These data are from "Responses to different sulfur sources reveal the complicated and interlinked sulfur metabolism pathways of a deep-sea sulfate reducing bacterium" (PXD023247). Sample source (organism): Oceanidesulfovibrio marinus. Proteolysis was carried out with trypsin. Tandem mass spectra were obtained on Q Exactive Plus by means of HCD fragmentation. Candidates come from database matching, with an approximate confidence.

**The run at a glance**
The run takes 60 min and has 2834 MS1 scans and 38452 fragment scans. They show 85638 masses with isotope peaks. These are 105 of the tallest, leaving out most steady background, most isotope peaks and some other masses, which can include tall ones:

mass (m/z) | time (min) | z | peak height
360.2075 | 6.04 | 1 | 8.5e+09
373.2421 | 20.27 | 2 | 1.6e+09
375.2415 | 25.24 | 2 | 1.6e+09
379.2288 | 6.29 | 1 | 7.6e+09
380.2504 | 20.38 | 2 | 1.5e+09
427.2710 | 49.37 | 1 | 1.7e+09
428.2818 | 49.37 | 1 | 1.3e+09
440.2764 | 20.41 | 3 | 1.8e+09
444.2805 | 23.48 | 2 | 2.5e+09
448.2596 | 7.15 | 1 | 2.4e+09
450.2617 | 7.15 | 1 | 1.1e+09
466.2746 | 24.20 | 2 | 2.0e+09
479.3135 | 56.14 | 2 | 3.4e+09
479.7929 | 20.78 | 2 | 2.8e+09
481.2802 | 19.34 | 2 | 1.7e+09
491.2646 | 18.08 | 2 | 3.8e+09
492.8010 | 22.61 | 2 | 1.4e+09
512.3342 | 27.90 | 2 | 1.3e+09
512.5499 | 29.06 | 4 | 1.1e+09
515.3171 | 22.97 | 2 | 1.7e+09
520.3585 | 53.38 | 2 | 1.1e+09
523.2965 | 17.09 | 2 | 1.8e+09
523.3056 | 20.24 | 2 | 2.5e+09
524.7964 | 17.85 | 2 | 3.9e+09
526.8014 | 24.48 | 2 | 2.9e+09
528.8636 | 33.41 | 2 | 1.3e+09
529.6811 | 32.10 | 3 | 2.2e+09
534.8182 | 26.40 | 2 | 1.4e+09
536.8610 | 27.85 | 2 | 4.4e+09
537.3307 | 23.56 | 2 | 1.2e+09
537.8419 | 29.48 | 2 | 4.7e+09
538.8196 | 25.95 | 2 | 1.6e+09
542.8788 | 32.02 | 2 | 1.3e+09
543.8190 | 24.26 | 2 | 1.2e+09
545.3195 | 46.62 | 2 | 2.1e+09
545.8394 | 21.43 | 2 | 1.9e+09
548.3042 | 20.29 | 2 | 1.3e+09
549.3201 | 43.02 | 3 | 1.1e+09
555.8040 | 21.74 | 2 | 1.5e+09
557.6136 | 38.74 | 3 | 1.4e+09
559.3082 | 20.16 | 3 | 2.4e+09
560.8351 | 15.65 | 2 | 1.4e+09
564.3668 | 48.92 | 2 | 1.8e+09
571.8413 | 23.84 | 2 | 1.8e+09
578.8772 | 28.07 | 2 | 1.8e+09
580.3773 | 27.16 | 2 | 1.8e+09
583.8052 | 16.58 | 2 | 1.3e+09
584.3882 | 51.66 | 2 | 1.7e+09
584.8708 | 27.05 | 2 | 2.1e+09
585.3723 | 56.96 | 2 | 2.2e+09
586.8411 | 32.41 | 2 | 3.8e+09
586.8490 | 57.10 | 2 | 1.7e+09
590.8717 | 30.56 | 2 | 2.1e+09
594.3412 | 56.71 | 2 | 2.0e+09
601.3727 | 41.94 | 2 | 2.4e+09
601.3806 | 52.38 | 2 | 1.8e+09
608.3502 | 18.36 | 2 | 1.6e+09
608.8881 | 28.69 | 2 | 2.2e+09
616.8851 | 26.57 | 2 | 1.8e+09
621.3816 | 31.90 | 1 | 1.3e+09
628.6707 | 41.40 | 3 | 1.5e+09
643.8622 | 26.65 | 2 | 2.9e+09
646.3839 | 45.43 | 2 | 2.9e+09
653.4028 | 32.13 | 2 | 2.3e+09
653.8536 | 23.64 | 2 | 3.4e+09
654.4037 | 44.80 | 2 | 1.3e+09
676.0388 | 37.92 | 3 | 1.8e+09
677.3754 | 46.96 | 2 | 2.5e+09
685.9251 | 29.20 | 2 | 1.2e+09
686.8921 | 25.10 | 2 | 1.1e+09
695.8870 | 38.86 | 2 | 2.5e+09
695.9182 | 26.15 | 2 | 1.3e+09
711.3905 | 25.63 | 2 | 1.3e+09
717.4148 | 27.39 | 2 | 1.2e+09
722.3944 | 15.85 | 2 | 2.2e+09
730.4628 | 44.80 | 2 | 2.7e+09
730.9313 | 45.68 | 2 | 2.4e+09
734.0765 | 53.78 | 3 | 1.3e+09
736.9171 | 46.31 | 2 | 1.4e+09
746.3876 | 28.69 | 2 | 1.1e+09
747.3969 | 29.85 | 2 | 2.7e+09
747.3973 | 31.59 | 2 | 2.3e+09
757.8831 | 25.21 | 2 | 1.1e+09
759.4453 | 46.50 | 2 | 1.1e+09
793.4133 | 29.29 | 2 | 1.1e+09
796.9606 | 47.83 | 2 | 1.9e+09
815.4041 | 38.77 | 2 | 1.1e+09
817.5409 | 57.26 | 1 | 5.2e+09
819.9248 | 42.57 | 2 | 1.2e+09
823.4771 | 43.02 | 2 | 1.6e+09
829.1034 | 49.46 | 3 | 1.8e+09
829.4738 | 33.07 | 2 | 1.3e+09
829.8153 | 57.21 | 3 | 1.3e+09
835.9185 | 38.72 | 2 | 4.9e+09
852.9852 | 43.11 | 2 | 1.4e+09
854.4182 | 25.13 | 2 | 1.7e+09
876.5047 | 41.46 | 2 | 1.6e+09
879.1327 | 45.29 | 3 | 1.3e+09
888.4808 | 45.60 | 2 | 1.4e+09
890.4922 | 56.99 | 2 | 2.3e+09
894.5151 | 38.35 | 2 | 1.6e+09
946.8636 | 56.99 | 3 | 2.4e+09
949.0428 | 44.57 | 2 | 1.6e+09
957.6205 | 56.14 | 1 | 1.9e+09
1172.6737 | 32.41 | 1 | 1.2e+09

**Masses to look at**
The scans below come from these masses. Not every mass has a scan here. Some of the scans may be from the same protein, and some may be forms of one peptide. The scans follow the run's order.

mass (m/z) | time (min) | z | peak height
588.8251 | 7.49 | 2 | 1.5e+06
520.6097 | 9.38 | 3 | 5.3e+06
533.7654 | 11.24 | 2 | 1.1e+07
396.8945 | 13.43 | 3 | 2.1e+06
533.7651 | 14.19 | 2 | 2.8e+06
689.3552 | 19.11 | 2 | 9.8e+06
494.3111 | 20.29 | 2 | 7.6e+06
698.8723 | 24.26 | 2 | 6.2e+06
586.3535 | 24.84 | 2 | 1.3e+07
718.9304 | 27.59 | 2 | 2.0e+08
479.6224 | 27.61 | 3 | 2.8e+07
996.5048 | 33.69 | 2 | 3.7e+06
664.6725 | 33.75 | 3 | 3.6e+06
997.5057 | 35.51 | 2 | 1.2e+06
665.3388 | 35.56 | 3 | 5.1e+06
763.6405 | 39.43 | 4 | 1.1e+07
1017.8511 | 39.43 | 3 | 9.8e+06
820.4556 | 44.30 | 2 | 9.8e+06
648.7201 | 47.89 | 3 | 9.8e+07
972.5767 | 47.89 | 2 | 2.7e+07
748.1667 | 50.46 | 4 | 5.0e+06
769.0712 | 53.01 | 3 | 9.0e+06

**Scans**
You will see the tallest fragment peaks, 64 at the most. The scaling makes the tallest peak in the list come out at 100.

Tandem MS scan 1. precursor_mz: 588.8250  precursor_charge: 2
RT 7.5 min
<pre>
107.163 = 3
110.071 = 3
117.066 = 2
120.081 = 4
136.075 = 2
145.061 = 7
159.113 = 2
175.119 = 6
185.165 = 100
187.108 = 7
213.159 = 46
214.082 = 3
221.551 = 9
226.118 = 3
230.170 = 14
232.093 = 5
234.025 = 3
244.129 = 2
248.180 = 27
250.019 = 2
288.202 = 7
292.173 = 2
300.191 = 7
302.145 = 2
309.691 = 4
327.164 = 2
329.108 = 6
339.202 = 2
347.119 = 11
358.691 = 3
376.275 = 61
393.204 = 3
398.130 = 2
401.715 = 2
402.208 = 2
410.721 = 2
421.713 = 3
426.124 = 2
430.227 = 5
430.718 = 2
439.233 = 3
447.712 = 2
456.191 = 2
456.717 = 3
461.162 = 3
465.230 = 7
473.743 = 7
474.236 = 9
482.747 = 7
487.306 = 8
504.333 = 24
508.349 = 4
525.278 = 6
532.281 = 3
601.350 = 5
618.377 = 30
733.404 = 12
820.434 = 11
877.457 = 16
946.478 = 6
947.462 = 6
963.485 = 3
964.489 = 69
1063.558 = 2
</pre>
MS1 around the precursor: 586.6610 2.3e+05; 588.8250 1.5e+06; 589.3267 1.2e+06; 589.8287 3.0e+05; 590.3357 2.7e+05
Putative peptide: IVSGSDNQK(+229.16) [99%]
From: ATP-dependent protease ATPase subunit HslU (hslU, A0A6P1ZLK7)
Annotation:
185.17 → a2
964.49 → y7
376.28 → y1
213.16 → b2
618.38 → y3
504.33 → y2
877.46 → y6
230.17 → whole tag
733.40 → y4
820.43 → y5
347.12 → int(SGSD)
474.24 → y7-17^2
487.31 → y2-17
187.11 → int(VS)
473.74 → y7-18^2
482.75 → y7^2
300.19 → b3
145.06 → int(SG)
947.46 → y7-17
946.48 → y7-18
232.09 → int(SGS)
430.23 → y6-18^2
601.35 → y3-17
532.28 → y8^2
226.12 → int(VSG-18)
439.23 → y6^2
214.08 → int(SGS-18)
358.69 → y4-17^2
430.72 → y6-17^2
401.72 → y5-18^2
244.13 → int(VSG)
410.72 → y5^2
402.21 → y5-17^2
159.11 → int(VS-28)
1063.56 → y8
117.07 → int(SG-28)
339.20 → b4-18

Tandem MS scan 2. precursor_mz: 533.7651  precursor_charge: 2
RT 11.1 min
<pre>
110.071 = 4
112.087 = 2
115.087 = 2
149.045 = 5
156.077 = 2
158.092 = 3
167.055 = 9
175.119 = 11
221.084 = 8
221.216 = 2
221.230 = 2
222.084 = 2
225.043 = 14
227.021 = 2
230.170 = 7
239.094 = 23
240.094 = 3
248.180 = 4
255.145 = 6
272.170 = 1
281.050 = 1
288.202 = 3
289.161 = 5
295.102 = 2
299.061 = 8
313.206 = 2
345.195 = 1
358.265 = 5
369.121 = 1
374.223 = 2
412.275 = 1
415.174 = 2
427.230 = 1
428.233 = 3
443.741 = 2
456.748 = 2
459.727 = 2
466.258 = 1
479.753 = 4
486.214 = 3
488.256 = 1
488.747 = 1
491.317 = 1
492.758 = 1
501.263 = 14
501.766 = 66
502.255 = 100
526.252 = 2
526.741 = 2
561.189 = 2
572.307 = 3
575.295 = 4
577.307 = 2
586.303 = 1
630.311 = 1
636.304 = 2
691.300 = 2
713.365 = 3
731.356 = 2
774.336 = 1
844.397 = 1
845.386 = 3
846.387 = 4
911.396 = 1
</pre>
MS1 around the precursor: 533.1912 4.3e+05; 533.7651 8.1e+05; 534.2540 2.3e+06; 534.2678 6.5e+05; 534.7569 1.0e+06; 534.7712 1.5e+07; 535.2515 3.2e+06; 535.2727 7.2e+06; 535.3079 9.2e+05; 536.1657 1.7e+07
Putative peptide: (+229.16)-M(+15.99)DAMTPR [50%]; or none of these [50%]
From: ATP-dependent protease ATPase subunit HslU (hslU, A0A6P1ZLK7), if the peptide is right
Annotation:
501.77 → precursor-64^2
175.12 → y1
230.17 → whole tag
255.15 → y2-17
575.30 → y5
428.23 → b2-64
158.09 → y1-17
112.09 → Imm-R-17
731.36 → b5-64
272.17 → y2
630.31 → b4-64

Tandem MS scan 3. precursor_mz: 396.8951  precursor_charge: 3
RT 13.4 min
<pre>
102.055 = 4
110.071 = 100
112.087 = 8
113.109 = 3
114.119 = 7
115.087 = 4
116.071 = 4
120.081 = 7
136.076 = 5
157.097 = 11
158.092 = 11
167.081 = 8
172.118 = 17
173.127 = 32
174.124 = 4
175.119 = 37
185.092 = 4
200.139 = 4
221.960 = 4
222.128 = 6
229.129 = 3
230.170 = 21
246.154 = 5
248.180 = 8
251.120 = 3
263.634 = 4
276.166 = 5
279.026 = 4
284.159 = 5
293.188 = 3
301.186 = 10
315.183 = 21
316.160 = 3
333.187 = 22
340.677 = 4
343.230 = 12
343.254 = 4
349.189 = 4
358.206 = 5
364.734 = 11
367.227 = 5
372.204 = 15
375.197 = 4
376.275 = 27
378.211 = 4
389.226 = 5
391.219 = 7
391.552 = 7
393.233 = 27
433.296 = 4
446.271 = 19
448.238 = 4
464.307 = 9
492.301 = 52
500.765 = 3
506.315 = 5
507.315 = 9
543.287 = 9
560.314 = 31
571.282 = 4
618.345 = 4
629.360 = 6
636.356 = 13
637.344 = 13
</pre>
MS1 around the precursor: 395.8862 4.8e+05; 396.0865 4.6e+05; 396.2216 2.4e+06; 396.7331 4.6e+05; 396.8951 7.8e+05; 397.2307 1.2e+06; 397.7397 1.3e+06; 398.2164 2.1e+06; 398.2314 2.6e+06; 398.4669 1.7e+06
Putative peptide: (+229.16)-YVHNLSAR [99%]
From: Alcohol dehydrogenase (DQK91_20045, A0A6P1ZBU1)
Annotation:
110.07 → Imm-H
492.30 → b2
175.12 → y1
560.31 → y5
393.23 → b1
333.19 → y3
315.18 → b3^2
230.17 → whole tag
446.27 → y4
372.20 → b4^2
158.09 → y1-17
464.31 → a2
543.29 → y5-17
112.09 → Imm-R-17
391.55 → precursor-17^3 M+1
391.22 → precursor-17^3
629.36 → b3
136.08 → Imm-Y
246.15 → y2
349.19 → y6^2
340.68 → y6-17^2
316.16 → y3-17
229.13 → y2-17

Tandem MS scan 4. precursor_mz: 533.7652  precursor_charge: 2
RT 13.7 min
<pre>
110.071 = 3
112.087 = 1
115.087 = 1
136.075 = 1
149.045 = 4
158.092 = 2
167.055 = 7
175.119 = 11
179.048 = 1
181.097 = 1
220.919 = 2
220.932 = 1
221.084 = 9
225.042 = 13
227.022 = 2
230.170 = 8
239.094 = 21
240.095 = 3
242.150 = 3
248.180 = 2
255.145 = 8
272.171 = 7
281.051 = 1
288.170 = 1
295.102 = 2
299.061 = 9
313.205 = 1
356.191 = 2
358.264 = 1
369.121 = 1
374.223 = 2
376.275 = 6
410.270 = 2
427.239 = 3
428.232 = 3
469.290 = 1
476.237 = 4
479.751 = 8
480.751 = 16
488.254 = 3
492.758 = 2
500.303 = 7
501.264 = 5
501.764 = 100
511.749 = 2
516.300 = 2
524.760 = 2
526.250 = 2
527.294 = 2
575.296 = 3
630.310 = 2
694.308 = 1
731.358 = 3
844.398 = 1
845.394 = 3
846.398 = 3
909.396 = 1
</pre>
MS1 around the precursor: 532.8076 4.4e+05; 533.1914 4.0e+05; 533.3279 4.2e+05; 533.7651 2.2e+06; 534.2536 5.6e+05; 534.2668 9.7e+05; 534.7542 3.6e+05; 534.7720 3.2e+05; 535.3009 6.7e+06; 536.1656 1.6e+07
Putative peptide: (+229.16)-M(+15.99)DAMTPR [50%]; or (+229.16)-MDAM(+15.99)TPR [25%]; or none of these [25%]
From: ATP-dependent protease ATPase subunit HslU (hslU, A0A6P1ZLK7), if the peptide is right
Annotation (top candidate):
501.76 → precursor-64^2
175.12 → y1
230.17 → whole tag
255.15 → y2-17
272.17 → y2
575.30 → y5
731.36 → b5-64
428.23 → b2-64
524.76 → precursor-18^2
158.09 → y1-17
356.19 → y3-17
630.31 → b4-64
112.09 → Imm-R-17
694.31 → b4

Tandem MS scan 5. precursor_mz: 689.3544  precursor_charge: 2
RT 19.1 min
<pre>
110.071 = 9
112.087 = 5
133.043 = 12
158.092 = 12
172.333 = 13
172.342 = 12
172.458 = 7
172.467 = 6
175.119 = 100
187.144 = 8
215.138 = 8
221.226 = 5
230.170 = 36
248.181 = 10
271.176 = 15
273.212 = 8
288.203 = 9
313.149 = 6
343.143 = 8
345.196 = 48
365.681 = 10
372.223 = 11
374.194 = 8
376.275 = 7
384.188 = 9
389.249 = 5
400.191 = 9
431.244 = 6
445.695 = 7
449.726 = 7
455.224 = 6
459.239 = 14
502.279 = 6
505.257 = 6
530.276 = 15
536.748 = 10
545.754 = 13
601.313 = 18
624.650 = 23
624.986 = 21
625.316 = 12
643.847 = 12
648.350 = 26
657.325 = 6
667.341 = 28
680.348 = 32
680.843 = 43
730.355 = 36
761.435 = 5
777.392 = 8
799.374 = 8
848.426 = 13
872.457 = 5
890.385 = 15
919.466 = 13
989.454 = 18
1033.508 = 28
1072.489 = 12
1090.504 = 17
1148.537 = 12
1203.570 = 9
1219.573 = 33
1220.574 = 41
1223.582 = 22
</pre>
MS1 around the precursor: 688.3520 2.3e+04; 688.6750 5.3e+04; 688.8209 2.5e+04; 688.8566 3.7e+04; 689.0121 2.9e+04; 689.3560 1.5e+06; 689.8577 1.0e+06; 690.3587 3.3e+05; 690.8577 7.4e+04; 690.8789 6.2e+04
Putative peptide: (+229.16)-DNAAEC(+57.02)VTIR [99%]
From: Glycosyltransferase family 4 protein (E8L03_16230, A0ABX6NIA4)
Annotation:
175.12 → y1
345.20 → b1
680.84 → precursor-17^2
730.36 → b5
230.17 → whole tag
680.35 → precursor-18^2
1033.51 → y9
648.35 → y5
601.31 → b4
989.45 → b7
1090.50 → b8
271.18 → y2-17
890.39 → b6
530.28 → b3
459.24 → b2
919.47 → y8
848.43 → y7
133.04 → Imm-C(cam)
1072.49 → b8-18
158.09 → y1-17
372.22 → y3-17
288.20 → y2
187.14 → int(TI-28)
215.14 → int(TI)
777.39 → y6
431.24 → a2
502.28 → a3
112.09 → Imm-R-17
389.25 → y3

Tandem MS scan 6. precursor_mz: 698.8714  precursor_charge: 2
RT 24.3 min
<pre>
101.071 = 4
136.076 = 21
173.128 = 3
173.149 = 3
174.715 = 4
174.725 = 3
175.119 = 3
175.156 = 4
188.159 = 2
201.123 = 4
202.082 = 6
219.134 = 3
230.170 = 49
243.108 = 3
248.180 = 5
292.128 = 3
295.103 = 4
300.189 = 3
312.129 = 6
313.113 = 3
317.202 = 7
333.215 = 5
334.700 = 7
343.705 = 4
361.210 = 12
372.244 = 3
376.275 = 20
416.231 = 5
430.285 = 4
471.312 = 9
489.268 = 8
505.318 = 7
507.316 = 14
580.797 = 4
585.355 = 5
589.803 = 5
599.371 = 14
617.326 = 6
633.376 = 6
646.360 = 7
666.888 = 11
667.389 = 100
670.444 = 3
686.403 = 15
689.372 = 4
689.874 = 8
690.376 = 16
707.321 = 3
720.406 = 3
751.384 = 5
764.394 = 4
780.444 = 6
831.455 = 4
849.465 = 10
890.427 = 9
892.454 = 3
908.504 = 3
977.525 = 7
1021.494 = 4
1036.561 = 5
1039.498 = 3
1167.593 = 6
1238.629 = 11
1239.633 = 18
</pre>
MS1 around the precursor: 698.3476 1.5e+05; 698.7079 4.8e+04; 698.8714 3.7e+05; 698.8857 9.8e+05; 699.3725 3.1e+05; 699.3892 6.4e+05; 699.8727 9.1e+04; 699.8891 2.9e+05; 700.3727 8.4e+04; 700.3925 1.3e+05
Putative peptide: (+229.16)-SLTDEDMK(+229.16) [90%]
From: Glycosyltransferase family 4 protein (E8L03_16230, A0ABX6NIA4)
Annotation:
230.17 → whole tag
376.28 → y1
507.32 → y2
890.43 → b6
646.36 → b4
317.20 → b1
751.38 → y4
430.29 → b2
Apparently also in the isolation window: (+229.16)-MQQFQEK(+229.16) [z=2] - b2 489.27, y2 505.32, b3 617.33, y3 633.38, b4 764.39, y4 780.44, b5 892.45, y5 908.50, b6 1021.49, y6 1036.56

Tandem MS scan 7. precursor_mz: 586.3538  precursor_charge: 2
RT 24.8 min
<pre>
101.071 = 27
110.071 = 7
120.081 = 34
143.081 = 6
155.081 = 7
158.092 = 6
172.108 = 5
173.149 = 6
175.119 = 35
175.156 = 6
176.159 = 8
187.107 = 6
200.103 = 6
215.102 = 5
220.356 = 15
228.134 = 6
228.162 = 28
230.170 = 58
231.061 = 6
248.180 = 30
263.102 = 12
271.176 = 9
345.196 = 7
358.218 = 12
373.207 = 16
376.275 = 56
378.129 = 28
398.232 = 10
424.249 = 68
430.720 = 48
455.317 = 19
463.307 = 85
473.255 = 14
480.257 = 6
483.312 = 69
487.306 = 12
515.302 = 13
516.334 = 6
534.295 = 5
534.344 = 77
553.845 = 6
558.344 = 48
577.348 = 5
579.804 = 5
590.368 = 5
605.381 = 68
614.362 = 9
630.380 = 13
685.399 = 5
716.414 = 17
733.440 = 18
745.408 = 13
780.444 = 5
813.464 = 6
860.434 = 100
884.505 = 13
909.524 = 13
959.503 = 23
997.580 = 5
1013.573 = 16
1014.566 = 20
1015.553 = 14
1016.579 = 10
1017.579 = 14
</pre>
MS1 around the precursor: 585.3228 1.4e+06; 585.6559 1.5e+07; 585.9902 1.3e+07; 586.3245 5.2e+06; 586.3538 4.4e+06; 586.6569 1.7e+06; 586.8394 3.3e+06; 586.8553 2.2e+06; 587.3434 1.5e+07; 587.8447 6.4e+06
Putative peptide: (+229.16)-GSLAPSAALR [90%]
From: Glycosyltransferase family 4 protein (E8L03_16230, A0ABX6NIA4)
Annotation:
230.17 → whole tag
558.34 → b4
175.12 → y1
884.51 → b8
487.31 → b3
271.18 → y2-17
614.36 → y6
158.09 → y1-17
813.46 → b7
577.35 → precursor-18^2
997.58 → b9
685.40 → y7

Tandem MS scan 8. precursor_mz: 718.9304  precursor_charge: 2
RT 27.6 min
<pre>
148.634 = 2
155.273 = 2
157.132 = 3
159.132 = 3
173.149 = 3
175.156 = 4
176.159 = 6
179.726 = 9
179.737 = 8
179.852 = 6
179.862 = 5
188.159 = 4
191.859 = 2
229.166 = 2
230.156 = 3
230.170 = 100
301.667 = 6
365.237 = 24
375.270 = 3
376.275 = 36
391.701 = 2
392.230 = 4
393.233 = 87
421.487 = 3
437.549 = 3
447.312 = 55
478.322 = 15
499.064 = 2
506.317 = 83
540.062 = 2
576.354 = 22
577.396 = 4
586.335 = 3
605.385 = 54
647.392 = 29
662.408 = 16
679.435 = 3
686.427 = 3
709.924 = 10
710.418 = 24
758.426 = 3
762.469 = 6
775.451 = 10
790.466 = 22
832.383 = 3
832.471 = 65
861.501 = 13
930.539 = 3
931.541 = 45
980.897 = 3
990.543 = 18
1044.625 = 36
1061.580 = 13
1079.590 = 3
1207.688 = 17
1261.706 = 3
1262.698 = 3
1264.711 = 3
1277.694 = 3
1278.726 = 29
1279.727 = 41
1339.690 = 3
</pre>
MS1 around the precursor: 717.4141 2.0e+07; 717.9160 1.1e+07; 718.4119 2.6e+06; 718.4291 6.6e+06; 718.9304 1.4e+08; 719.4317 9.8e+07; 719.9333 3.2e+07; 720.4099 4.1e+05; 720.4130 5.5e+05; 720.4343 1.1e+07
Putative peptide: (+229.16)-YIVGQAEAK(+229.16) [99%]
From: ATP-dependent protease ATPase subunit HslU (hslU, A0A6P1ZLK7)
Annotation:
230.17 → whole tag
393.23 → b1
506.32 → b2
832.47 → y6
447.31 → y2
605.39 → b3
931.54 → y7
376.28 → y1
1044.63 → y8
647.39 → y4
710.42 → precursor-17^2
365.24 → a1
790.47 → b5
576.35 → y3
990.54 → b7
662.41 → b4
478.32 → a2
861.50 → b6
1061.58 → b8
709.92 → precursor-18^2
775.45 → y5
762.47 → a5
577.40 → a3
758.43 → y5-17

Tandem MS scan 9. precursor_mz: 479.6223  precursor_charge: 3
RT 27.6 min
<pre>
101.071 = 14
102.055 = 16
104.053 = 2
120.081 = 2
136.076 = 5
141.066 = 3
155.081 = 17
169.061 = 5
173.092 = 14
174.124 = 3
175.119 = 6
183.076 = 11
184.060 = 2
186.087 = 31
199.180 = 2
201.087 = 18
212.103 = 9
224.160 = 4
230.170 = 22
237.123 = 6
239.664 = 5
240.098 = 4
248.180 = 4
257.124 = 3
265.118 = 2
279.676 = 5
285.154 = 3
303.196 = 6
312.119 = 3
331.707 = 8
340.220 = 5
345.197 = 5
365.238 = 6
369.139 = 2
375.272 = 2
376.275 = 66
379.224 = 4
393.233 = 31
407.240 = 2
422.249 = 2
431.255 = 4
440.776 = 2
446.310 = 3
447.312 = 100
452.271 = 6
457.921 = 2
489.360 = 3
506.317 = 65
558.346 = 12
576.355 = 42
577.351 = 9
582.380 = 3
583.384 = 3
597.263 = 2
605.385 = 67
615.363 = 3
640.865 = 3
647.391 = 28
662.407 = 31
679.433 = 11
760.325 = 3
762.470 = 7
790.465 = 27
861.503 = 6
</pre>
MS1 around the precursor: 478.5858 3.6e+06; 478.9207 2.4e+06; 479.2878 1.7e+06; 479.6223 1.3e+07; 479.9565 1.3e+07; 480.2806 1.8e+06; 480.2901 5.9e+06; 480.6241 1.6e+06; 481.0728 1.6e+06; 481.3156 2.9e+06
The same neutral mass as scan 8, at another charge and at about the same time. Shared peaks include that scan's b3, b4, b5, b6, y1, y2, y3 and y4.
Putative peptide: (+229.16)-YIVGQAEAK(+229.16) [99%]
From: ATP-dependent protease ATPase subunit HslU (hslU, A0A6P1ZLK7)
Annotation:
447.31 → y2
605.39 → b3
376.28 → y1
506.32 → b2
576.36 → y3
186.09 → int(GQ)
662.41 → b4
393.23 → b1
647.39 → y4
790.47 → b5
230.17 → whole tag
201.09 → int(AE)
102.06 → Imm-E
173.09 → int(AE-28)
101.07 → Imm-Q
558.35 → y3-18
183.08 → int(AE-18)
762.47 → a5
861.50 → b6
365.24 → a1
279.68 → y3-18^2
136.08 → Imm-Y
224.16 → y2^2
379.22 → y5-18^2
285.15 → int(VGQ)
257.12 → int(GQA)

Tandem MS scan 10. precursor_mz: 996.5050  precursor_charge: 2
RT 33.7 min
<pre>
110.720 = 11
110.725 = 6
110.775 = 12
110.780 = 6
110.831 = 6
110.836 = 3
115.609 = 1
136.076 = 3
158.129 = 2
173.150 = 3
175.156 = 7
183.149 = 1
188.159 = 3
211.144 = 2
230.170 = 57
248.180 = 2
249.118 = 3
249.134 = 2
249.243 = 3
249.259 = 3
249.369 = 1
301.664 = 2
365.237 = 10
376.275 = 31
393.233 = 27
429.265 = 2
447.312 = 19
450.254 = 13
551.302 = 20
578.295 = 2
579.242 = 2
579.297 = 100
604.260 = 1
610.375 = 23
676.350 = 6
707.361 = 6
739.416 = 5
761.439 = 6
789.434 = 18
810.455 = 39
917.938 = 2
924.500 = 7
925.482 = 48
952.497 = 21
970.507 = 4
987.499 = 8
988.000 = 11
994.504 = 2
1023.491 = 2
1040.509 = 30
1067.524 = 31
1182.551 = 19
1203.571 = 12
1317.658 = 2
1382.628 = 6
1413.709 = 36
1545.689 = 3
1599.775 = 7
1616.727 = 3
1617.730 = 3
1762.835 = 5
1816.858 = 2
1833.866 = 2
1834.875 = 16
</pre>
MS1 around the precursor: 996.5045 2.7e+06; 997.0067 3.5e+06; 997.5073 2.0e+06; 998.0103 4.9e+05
Putative peptide: (+229.16)-YGEPLYN(+0.98)DAEYAK(+229.16) [99%]
From: ABC transporter substrate-binding protein (DQK91_15525, A0A6P1ZGX9)
Annotation:
579.30 → b3
230.17 → whole tag
925.48 → y6
810.46 → y5
1413.71 → y10
376.28 → y1
1067.52 → b7
1040.51 → y7
393.23 → b1
610.38 → y3
952.50 → b6
551.30 → a3
447.31 → y2
1182.55 → b8
789.43 → b5
450.25 → b2
1203.57 → y8
988.00 → precursor-18^2 M+1
365.24 → a1
987.50 → precursor-18^2
924.50 → a6
1599.78 → y12
761.44 → a5
676.35 → b4
707.36 → y10^2
1382.63 → b10
739.42 → y4
1545.69 → b11
1617.73 → b12 M+1
136.08 → Imm-Y
1616.73 → b12
1023.49 → y7-17
211.14 → int(PL)
183.15 → int(PL-28)
604.26 → int(PLYN(+0.98)D)

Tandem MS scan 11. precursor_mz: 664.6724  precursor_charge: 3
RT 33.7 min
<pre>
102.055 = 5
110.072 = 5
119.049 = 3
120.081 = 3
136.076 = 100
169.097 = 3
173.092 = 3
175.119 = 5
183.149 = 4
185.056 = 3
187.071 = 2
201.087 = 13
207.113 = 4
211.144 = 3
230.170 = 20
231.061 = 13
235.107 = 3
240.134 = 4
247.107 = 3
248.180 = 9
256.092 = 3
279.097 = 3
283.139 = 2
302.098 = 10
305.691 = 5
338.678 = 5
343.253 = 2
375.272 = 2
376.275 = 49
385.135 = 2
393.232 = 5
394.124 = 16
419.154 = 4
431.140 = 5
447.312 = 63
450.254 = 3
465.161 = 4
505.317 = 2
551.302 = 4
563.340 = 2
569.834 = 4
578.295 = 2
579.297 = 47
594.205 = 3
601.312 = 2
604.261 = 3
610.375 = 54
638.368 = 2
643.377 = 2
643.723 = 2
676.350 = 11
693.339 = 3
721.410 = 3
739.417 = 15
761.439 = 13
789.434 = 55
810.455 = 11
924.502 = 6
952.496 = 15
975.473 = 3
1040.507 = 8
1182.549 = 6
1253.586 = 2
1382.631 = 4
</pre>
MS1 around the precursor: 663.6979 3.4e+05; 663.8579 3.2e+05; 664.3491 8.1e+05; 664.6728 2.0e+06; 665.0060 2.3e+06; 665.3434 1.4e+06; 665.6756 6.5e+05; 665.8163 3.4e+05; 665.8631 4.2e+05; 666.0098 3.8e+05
Same neutral mass as scan 10, in a different charge state and at about the same time. Recurring here: scan 10's b8, b10, y1, y2, y3, y4, y5 and y7.
Putative peptide: (+229.16)-YGEPLYN(+0.98)DAEYAK(+229.16) [95%]
From: ABC transporter substrate-binding protein (DQK91_15525, A0A6P1ZGX9)
Annotation:
136.08 → Imm-Y
447.31 → y2
789.43 → b5
610.38 → y3
376.28 → y1
579.30 → b3
230.17 → whole tag
394.12 → int(YN(+0.98)D)
739.42 → y4
952.50 → b6
201.09 → int(AE)
231.06 → int(N(+0.98)D)
761.44 → a5
676.35 → b4
810.46 → y5
302.10 → int(N(+0.98)DA)
1040.51 → y7
1182.55 → b8
924.50 → a6
431.14 → int(N(+0.98)DAE)
393.23 → b1
102.06 → Imm-E
305.69 → y3^2
551.30 → a3
465.16 → int(YN(+0.98)DA)
207.11 → int(YA-28)
1382.63 → b10
183.15 → int(PL-28)
450.25 → b2
173.09 → int(AE-28)
604.26 → int(PLYN(+0.98)D)
279.10 → int(YN(+0.98))
235.11 → int(YA)
721.41 → y4-18
211.14 → int(PL)
187.07 → int(GE)
1253.59 → b9

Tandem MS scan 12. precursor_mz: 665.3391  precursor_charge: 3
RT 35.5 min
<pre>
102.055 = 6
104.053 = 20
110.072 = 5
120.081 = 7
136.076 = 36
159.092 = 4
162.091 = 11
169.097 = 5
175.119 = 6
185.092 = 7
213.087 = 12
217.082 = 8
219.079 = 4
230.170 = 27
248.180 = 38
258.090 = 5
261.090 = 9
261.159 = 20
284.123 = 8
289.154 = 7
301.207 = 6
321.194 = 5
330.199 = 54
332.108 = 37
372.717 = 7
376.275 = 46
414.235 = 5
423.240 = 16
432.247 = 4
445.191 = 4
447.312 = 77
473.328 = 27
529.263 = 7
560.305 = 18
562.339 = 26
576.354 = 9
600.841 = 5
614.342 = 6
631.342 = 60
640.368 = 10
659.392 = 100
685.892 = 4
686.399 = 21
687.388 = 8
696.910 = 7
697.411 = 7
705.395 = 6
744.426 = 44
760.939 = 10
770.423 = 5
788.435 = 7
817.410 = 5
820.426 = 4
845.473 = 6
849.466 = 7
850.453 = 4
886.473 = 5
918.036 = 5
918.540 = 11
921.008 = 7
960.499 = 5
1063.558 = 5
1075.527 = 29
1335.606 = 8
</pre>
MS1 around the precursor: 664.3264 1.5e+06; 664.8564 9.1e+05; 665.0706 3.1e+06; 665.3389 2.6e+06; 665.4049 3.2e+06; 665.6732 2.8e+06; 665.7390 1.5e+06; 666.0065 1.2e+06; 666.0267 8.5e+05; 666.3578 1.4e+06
Putative peptide: (+229.16)-AMGAAITDDMEPDAK(+229.16) [99%]
From: Alcohol dehydrogenase (DQK91_20045, A0A6P1ZBU1)
Annotation:
659.39 → y4
447.31 → y2
631.34 → b5
330.20 → y4^2
376.28 → y1
744.43 → b6
332.11 → int(TDD)
1075.53 → b9
230.17 → whole tag
562.34 → y3
104.05 → Imm-M
560.31 → b4
213.09 → int(PD)
261.09 → int(ME)
217.08 → int(TD)
1335.61 → b11
284.12 → int(PDA)
788.44 → y5
185.09 → int(PD-28)
102.06 → Imm-E
301.21 → b1
845.47 → b7
960.50 → b8
414.24 → b2-18
770.42 → y5-18
321.19 → y4-18^2
432.25 → b2
445.19 → int(ITDD)

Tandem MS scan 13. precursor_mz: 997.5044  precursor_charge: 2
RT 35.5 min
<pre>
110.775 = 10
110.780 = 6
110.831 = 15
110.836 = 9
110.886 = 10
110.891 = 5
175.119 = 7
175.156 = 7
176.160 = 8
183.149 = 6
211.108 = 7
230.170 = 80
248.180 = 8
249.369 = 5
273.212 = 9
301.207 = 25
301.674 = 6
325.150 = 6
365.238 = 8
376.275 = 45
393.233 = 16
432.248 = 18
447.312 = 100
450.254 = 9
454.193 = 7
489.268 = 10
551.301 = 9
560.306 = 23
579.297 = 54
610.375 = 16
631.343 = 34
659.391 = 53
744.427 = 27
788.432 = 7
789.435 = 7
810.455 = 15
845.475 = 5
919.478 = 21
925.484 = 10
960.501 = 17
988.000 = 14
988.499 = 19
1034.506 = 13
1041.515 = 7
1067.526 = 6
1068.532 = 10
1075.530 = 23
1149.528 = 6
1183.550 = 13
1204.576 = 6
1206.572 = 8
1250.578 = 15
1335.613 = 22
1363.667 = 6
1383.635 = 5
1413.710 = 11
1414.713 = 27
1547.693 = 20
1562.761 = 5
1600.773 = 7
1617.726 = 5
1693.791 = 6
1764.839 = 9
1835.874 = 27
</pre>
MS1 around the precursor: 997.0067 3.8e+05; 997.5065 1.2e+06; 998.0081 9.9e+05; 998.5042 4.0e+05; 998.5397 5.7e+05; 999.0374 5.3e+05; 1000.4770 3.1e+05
The same neutral mass as scan 12, in a different charge state and at about the same time. Shared peaks include scan 12's b7, b8, b9, b11, y1, y2, y4 and y5.
Putative peptide: (+229.16)-AMGAAITDDMEPDAK(+229.16) [99%]
From: Alcohol dehydrogenase (DQK91_20045, A0A6P1ZBU1)
Annotation:
447.31 → y2
230.17 → whole tag
659.39 → y4
376.28 → y1
631.34 → b5
744.43 → b6
301.21 → b1
560.31 → b4
1075.53 → b9
1335.61 → b11
919.48 → y6
1547.69 → b13
988.50 → precursor-18^2
432.25 → b2
960.50 → b8
1250.58 → y9
1034.51 → y7
489.27 → b3
273.21 → a1
1206.57 → b10
789.44 → y5 M+1
788.43 → y5
1149.53 → y8
1363.67 → y10
1693.79 → y14
1562.76 → y13
845.48 → b7

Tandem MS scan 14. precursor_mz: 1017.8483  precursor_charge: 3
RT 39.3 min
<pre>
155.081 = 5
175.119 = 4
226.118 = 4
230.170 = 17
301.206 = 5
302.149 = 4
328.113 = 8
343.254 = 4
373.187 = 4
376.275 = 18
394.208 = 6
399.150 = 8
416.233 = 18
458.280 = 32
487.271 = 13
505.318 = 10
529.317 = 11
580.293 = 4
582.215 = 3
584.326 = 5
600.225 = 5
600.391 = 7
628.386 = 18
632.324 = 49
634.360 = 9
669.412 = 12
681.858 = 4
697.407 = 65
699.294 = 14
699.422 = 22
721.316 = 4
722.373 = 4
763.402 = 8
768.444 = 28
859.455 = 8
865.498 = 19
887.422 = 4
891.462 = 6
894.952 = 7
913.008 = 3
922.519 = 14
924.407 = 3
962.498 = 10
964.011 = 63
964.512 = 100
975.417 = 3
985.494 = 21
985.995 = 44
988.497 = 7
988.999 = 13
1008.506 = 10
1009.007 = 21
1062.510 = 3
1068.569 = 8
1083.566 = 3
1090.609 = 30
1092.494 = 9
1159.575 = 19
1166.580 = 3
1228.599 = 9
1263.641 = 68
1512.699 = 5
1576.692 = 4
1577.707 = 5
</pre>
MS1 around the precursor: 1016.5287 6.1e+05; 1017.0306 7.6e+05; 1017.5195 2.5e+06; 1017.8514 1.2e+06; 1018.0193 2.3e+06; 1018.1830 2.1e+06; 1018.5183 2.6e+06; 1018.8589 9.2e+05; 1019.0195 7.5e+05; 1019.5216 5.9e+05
Putative peptide: (+229.16)-AGEPIPAGPAPDDASNVPGFAQEEEK(+229.16) [99%]
From: ATP-dependent protease ATPase subunit HslU (hslU, A0A6P1ZLK7)
Annotation:
1263.64 → y9
697.41 → b5
632.32 → y9^2
1090.61 → b10
865.50 → b7
376.28 → y1
230.17 → whole tag
922.52 → b8
487.27 → b3
669.41 → a5
962.50 → y6
505.32 → y2
634.36 → y3
399.15 → int(APDD)
763.40 → y4
328.11 → int(PDD)
891.46 → y5
394.21 → int(PAGPA)
301.21 → b1
600.23 → int(PDDASN)
584.33 → b4
373.19 → int(PGFA)
226.12 → int(PAG)
302.15 → int(PGF)
681.86 → y10^2
1166.58 → y8

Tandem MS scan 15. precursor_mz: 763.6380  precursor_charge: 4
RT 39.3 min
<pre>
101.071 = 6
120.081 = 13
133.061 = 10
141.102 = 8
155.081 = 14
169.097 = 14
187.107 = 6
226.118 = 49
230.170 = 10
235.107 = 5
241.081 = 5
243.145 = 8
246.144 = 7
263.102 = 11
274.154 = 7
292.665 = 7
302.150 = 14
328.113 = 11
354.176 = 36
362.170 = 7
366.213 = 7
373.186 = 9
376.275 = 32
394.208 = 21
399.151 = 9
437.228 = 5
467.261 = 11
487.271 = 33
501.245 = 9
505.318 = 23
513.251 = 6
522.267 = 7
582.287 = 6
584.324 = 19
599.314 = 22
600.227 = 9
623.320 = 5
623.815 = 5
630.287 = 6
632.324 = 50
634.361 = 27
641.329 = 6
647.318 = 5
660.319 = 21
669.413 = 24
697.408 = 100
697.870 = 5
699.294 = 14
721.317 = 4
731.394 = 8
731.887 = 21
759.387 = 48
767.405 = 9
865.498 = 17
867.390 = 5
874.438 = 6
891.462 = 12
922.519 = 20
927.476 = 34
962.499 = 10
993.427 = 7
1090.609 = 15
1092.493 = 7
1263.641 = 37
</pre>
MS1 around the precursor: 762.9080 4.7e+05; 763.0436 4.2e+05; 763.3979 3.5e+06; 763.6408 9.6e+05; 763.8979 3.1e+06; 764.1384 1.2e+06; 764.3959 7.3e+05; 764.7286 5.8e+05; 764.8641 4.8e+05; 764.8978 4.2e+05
Same neutral mass as scan 14, at another charge and at about the same time. The peaks in common include that scan's b10, y1, y2, y3, y5, y6, y9 and y9^2.
Putative peptide: (+229.16)-AGEPIPAGPAPDDASNVPGFAQEEEK(+229.16) [90%]
From: ATP-dependent protease ATPase subunit HslU (hslU, A0A6P1ZLK7)
Annotation:
697.41 → b5
632.32 → y9^2
226.12 → int(PAG)
759.39 → precursor-17^4
1263.64 → y9
487.27 → b3
376.28 → y1
634.36 → y3
669.41 → a5
505.32 → y2
394.21 → int(PAGPA)
922.52 → b8
584.32 → b4
865.50 → b7
1090.61 → b10
155.08 → int(GP)
302.15 → int(PGF)
169.10 → int(PA)
120.08 → Imm-F
891.46 → y5
328.11 → int(PDD)
230.17 → whole tag
962.50 → y6
399.15 → int(APDD)
600.23 → int(PDDASN)
373.19 → int(PGFA)
501.25 → int(PGFAQ)
141.10 → int(PA-28)
630.29 → int(PGFAQE)
874.44 → y5-17
101.07 → Imm-Q
437.23 → y5-18^2
623.82 → y9-17^2
623.32 → y9-18^2

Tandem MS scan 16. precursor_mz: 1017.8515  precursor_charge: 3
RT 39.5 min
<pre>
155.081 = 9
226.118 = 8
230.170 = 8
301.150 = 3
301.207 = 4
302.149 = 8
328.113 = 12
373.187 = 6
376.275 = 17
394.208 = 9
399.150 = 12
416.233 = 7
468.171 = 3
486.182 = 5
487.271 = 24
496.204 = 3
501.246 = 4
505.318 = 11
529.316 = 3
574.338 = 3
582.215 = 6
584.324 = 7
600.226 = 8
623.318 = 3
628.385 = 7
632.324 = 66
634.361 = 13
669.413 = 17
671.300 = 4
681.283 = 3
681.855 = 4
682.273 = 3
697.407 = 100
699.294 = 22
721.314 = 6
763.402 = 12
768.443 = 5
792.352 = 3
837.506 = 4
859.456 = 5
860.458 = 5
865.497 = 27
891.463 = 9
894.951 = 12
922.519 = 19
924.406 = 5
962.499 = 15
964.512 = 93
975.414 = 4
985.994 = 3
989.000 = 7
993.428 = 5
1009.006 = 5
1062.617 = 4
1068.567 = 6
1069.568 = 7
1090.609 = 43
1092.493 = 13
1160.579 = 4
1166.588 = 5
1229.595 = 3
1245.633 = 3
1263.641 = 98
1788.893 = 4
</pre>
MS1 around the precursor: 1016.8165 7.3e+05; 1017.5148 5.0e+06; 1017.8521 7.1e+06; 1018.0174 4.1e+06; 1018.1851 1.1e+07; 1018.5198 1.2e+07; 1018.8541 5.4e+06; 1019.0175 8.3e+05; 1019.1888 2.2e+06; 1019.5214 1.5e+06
The same precursor as scan 14 and at about the same time. Recurring here: scan 14's y3, y4, y5, y6, y8, y9, y9^2 and y10^2.
Putative peptide: (+229.16)-AGEPIPAGPAPDDASNVPGFAQEEEK(+229.16) [99%]
From: ATP-dependent protease ATPase subunit HslU (hslU, A0A6P1ZLK7)
Annotation:
697.41 → b5
1263.64 → y9
632.32 → y9^2
1090.61 → b10
865.50 → b7
487.27 → b3
922.52 → b8
376.28 → y1
669.41 → a5
962.50 → y6
634.36 → y3
328.11 → int(PDD)
399.15 → int(APDD)
763.40 → y4
505.32 → y2
155.08 → int(GP)
394.21 → int(PAGPA)
891.46 → y5
230.17 → whole tag
302.15 → int(PGF)
600.23 → int(PDDASN)
226.12 → int(PAG)
584.32 → b4
373.19 → int(PGFA)
486.18 → int(PDDAS)
1166.59 → y8
1062.62 → a10
501.25 → int(PGFAQ)
301.21 → b1
837.51 → a7
1788.89 → b17
681.86 → y10^2
496.20 → int(PAPDD)
623.32 → y9-18^2
1245.63 → y9-18
301.15 → int(SNV)

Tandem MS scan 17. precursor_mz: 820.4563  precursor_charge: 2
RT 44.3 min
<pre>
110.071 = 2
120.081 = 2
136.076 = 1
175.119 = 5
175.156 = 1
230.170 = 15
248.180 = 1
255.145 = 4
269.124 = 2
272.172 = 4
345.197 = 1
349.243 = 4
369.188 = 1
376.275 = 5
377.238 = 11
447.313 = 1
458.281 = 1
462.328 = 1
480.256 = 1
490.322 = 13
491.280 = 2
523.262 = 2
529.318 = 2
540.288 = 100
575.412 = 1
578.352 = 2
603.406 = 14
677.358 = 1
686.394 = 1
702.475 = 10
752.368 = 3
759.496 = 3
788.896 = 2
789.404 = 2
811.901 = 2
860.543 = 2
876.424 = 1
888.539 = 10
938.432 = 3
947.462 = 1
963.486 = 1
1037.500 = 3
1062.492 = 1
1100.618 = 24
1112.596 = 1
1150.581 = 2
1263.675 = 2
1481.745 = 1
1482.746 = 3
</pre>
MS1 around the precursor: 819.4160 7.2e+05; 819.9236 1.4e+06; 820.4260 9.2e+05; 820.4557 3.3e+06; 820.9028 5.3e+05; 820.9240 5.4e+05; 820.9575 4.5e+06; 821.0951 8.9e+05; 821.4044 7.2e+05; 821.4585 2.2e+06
Putative peptide: (+229.16)-FLIVGEPDPGNPR [99%]
From: Glycosyltransferase family 4 protein (E8L03_16230, A0ABX6NIA4)
Annotation:
540.29 → y5
1100.62 → b8
230.17 → whole tag
603.41 → b3
490.32 → b2
377.24 → b1
888.54 → b6
702.48 → b4
175.12 → y1
255.15 → y2-17
349.24 → a1
272.17 → y2
752.37 → y7
938.43 → y9
1037.50 → y10
759.50 → b5
523.26 → y5-17
120.08 → Imm-F
1150.58 → y11
1263.68 → y12
860.54 → a6
269.12 → int(PGN)
462.33 → a2
575.41 → a3
369.19 → y3-17

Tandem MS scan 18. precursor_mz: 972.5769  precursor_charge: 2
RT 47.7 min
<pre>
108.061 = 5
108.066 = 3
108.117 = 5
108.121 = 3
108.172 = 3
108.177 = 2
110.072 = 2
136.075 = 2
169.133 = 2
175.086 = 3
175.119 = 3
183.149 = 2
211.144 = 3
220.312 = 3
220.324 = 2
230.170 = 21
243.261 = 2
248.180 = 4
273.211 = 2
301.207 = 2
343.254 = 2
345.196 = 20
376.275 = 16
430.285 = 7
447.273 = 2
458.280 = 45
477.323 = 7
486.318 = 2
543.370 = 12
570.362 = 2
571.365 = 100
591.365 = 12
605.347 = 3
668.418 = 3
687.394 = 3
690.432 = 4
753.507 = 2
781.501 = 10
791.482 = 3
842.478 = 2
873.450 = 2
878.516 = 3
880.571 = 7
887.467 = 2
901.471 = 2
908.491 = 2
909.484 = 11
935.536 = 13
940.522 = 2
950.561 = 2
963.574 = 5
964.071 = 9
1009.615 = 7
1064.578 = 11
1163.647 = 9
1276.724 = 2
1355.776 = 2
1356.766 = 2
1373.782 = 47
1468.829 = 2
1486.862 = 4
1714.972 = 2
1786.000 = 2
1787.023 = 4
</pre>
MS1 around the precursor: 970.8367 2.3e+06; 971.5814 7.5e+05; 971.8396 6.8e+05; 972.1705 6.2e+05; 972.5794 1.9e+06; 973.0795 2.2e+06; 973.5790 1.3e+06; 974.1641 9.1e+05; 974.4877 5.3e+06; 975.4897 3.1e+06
Putative peptide: (+229.16)-DLLPIVEGSTVNTK(+229.16) [99%]
From: ATP-dependent protease ATPase subunit HslU (hslU, A0A6P1ZLK7)
Annotation:
571.37 → b3
1373.78 → y11
458.28 → b2
230.17 → whole tag
345.20 → b1
376.28 → y1
935.54 → y7
591.37 → y3
543.37 → a3
1064.58 → y8
781.50 → b5
964.07 → precursor-18^2 M+1
1163.65 → y9
1009.62 → b7
477.32 → y2
430.29 → a2
880.57 → b6
963.57 → precursor-18^2
1486.86 → y12
690.43 → y4
791.48 → y5
668.42 → b4
211.14 → int(LP)
878.52 → y6
687.39 → y11^2
1356.77 → y11-17
183.15 → int(LP-28)
753.51 → a5
1355.78 → y11-18
1276.72 → y10

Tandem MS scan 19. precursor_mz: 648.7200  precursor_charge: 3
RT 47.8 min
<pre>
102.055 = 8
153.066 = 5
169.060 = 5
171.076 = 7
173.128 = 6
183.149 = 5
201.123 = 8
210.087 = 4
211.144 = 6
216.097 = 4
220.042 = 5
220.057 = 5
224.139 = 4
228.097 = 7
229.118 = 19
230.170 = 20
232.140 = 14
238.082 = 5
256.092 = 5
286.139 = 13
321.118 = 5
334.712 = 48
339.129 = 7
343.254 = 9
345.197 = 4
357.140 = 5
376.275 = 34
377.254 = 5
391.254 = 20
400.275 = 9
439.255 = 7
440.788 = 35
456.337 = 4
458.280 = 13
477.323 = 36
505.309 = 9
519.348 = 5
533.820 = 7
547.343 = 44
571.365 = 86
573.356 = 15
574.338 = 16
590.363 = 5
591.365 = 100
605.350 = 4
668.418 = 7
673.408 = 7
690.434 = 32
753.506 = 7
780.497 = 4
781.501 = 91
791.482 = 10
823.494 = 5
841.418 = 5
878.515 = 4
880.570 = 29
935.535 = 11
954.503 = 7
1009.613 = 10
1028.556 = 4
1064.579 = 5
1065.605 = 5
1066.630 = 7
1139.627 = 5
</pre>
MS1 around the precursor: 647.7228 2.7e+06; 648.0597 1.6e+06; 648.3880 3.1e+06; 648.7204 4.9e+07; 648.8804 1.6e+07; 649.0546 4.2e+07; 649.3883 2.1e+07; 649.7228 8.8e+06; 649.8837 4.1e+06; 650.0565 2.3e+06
Same neutral mass as scan 18, in a different charge state and at about the same time. Shared peaks include that scan's y1, y2, y3, y4, y5, y6, y7 and y8.
Putative peptide: (+229.16)-DLLPIVEGSTVNTK(+229.16) [99%]
From: ATP-dependent protease ATPase subunit HslU (hslU, A0A6P1ZLK7)
Annotation:
591.37 → y3
781.50 → b5
571.37 → b3
477.32 → y2
376.28 → y1
690.43 → y4
880.57 → b6
230.17 → whole tag
229.12 → int(VE)
574.34 → y3-17
573.36 → y3-18
286.14 → int(VEG)
458.28 → b2
935.54 → y7
1009.61 → b7
791.48 → y5
102.06 → Imm-E
201.12 → int(TV)
673.41 → y4-17
668.42 → b4
1066.63 → b8
439.26 → int(PIVE)
753.51 → a5
173.13 → int(TV-28)
211.14 → int(LP)
1064.58 → y8
183.15 → int(LP-28)
216.10 → int(NT)
878.52 → y6
345.20 → b1

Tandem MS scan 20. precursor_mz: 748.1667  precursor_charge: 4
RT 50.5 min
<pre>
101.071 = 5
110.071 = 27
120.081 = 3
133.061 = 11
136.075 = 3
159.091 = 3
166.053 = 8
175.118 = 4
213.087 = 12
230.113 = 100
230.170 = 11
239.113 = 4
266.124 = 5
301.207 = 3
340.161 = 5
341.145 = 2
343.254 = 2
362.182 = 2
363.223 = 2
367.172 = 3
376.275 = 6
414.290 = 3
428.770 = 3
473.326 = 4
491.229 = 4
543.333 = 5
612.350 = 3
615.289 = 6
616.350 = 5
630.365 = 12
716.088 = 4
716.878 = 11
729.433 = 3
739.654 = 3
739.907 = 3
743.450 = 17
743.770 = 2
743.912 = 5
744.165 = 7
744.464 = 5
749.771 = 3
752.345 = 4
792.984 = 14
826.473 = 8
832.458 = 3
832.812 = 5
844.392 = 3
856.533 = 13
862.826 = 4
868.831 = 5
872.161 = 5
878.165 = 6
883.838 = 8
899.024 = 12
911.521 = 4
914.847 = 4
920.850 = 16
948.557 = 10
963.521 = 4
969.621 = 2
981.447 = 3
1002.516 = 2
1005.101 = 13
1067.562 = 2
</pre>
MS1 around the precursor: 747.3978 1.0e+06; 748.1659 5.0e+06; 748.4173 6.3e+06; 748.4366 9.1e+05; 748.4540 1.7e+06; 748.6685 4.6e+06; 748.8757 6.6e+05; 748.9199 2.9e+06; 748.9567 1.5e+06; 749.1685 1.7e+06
Putative peptide: (+229.16)-ALESILIEEK(+229.16)PDVIHTFTHQPN [99%]
From: Glycosyltransferase family 4 protein (E8L03_16230, A0ABX6NIA4)
Annotation:
230.11 → y2
110.07 → Imm-H
743.45 → b5
920.85 → b20^3
792.98 → b10^2
856.53 → b6
1005.10 → b14^2
630.37 → b4
899.02 → b12^2
213.09 → y2-17
230.17 → whole tag
133.06 → y1
948.56 → b13^2
744.17 → precursor-17^4 M+1
878.17 → b19^3
266.12 → int(HQ)
340.16 → y3-18
101.07 → Imm-Q
743.91 → precursor-17^4
616.35 → int(EEK(+229.16))
543.33 → b3
239.11 → int(HT)
716.09 → b15^3
491.23 → y8^2
749.77 → b16^3
612.35 → b4-18
120.08 → Imm-F
414.29 → b2
367.17 → int(THQ)
844.39 → y7
981.45 → y8
301.21 → b1
729.43 → int(IEEK(+229.16))
341.15 → y3-17
1067.56 → y16^2
969.62 → b7

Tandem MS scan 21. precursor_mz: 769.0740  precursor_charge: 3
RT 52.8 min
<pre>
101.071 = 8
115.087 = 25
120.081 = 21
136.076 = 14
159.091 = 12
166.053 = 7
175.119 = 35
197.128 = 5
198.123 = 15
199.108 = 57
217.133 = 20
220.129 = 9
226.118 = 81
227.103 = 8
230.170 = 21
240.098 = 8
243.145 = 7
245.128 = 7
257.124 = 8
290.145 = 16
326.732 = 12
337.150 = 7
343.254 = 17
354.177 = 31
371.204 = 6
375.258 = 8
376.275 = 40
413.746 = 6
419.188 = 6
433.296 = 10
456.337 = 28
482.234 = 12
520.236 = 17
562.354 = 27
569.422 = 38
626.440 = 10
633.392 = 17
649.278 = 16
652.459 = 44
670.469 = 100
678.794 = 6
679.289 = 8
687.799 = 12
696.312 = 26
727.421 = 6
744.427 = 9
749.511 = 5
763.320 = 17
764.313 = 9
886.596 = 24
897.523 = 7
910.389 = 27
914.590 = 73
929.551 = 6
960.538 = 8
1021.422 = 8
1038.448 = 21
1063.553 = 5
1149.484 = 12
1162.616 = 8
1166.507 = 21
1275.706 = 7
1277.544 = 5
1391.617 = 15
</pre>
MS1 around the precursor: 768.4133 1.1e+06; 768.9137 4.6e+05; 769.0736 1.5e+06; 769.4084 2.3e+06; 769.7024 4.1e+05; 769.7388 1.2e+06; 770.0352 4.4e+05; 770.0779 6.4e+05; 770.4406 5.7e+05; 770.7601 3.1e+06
Putative peptide: (+229.16)-SVVPDVALIDPALTM(+15.99)TM(+15.99)DR [35%]; or none of these [65%]
From: Alcohol dehydrogenase (DQK91_20045, A0A6P1ZBU1), if the peptide is right
Annotation:
175.12 → y1
230.17 → whole tag
290.15 → y2
897.52 → b7
727.42 → b5

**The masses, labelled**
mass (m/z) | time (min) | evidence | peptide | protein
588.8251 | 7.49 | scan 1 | IVSGSDNQK(+229.16) | hslU
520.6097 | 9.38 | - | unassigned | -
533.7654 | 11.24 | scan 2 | (+229.16)-M(+15.99)DAMTPR (uncertain) | hslU, if the peptide is right
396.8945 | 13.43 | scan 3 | (+229.16)-YVHNLSAR | Alcohol dehydrogenase (A0A6P1ZBU1)
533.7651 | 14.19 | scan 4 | (+229.16)-M(+15.99)DAMTPR (uncertain) | hslU, if the peptide is right
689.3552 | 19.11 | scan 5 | (+229.16)-DNAAEC(+57.02)VTIR | Glycosyltransferase family 4 protein (A0ABX6NIA4)
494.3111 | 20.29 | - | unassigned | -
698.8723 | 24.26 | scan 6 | (+229.16)-SLTDEDMK(+229.16) | Glycosyltransferase family 4 protein (A0ABX6NIA4)
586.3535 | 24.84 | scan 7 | (+229.16)-GSLAPSAALR | Glycosyltransferase family 4 protein (A0ABX6NIA4)
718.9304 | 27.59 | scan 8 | (+229.16)-YIVGQAEAK(+229.16) | hslU
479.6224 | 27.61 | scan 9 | (+229.16)-YIVGQAEAK(+229.16) | hslU
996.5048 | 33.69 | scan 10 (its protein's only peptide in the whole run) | (+229.16)-YGEPLYN(+0.98)DAEYAK(+229.16) | ABC transporter substrate-binding protein (A0A6P1ZGX9) (rests on one peptide)
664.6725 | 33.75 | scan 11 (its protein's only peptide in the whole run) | (+229.16)-YGEPLYN(+0.98)DAEYAK(+229.16) | ABC transporter substrate-binding protein (A0A6P1ZGX9) (rests on one peptide)
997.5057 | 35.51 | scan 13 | (+229.16)-AMGAAITDDMEPDAK(+229.16) | Alcohol dehydrogenase (A0A6P1ZBU1)
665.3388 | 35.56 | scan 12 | (+229.16)-AMGAAITDDMEPDAK(+229.16) | Alcohol dehydrogenase (A0A6P1ZBU1)
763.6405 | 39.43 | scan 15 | (+229.16)-AGEPIPAGPAPDDASNVPGFAQEEEK(+229.16) | hslU
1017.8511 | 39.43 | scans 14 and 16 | (+229.16)-AGEPIPAGPAPDDASNVPGFAQEEEK(+229.16) | hslU
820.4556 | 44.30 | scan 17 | (+229.16)-FLIVGEPDPGNPR | Glycosyltransferase family 4 protein (A0ABX6NIA4)
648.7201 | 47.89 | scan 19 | (+229.16)-DLLPIVEGSTVNTK(+229.16) | hslU
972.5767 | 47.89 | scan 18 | (+229.16)-DLLPIVEGSTVNTK(+229.16) | hslU
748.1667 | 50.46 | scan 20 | (+229.16)-ALESILIEEK(+229.16)PDVIHTFTHQPN | Glycosyltransferase family 4 protein (A0ABX6NIA4)
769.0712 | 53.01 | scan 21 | (+229.16)-SVVPDVALIDPALTM(+15.99)TM(+15.99)DR (only a guess) | Alcohol dehydrogenase (A0A6P1ZBU1), if the peptide is right

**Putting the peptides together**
- Scans 1, 8, 9, 14, 15, 16, 18 and 19: 4 peptides of ATP-dependent protease ATPase subunit HslU (hslU, A0A6P1ZLK7). These scans cover residues 18-26, 160-185, 296-304 and 316-329 of its 479 residues. Scans 2 and 4 may belong here too.
- Scans 3, 12 and 13: 2 peptides of Alcohol dehydrogenase (DQK91_20045, A0A6P1ZBU1). These scans cover residues 30-37 and 311-325 of its 389 residues. Scan 21 may belong here too.
- Scans 5, 6, 7, 17 and 20: 5 peptides of Glycosyltransferase family 4 protein (E8L03_16230, A0ABX6NIA4). These scans cover residues 65-74, 81-90, 94-115 and 266-286 of its 421 residues.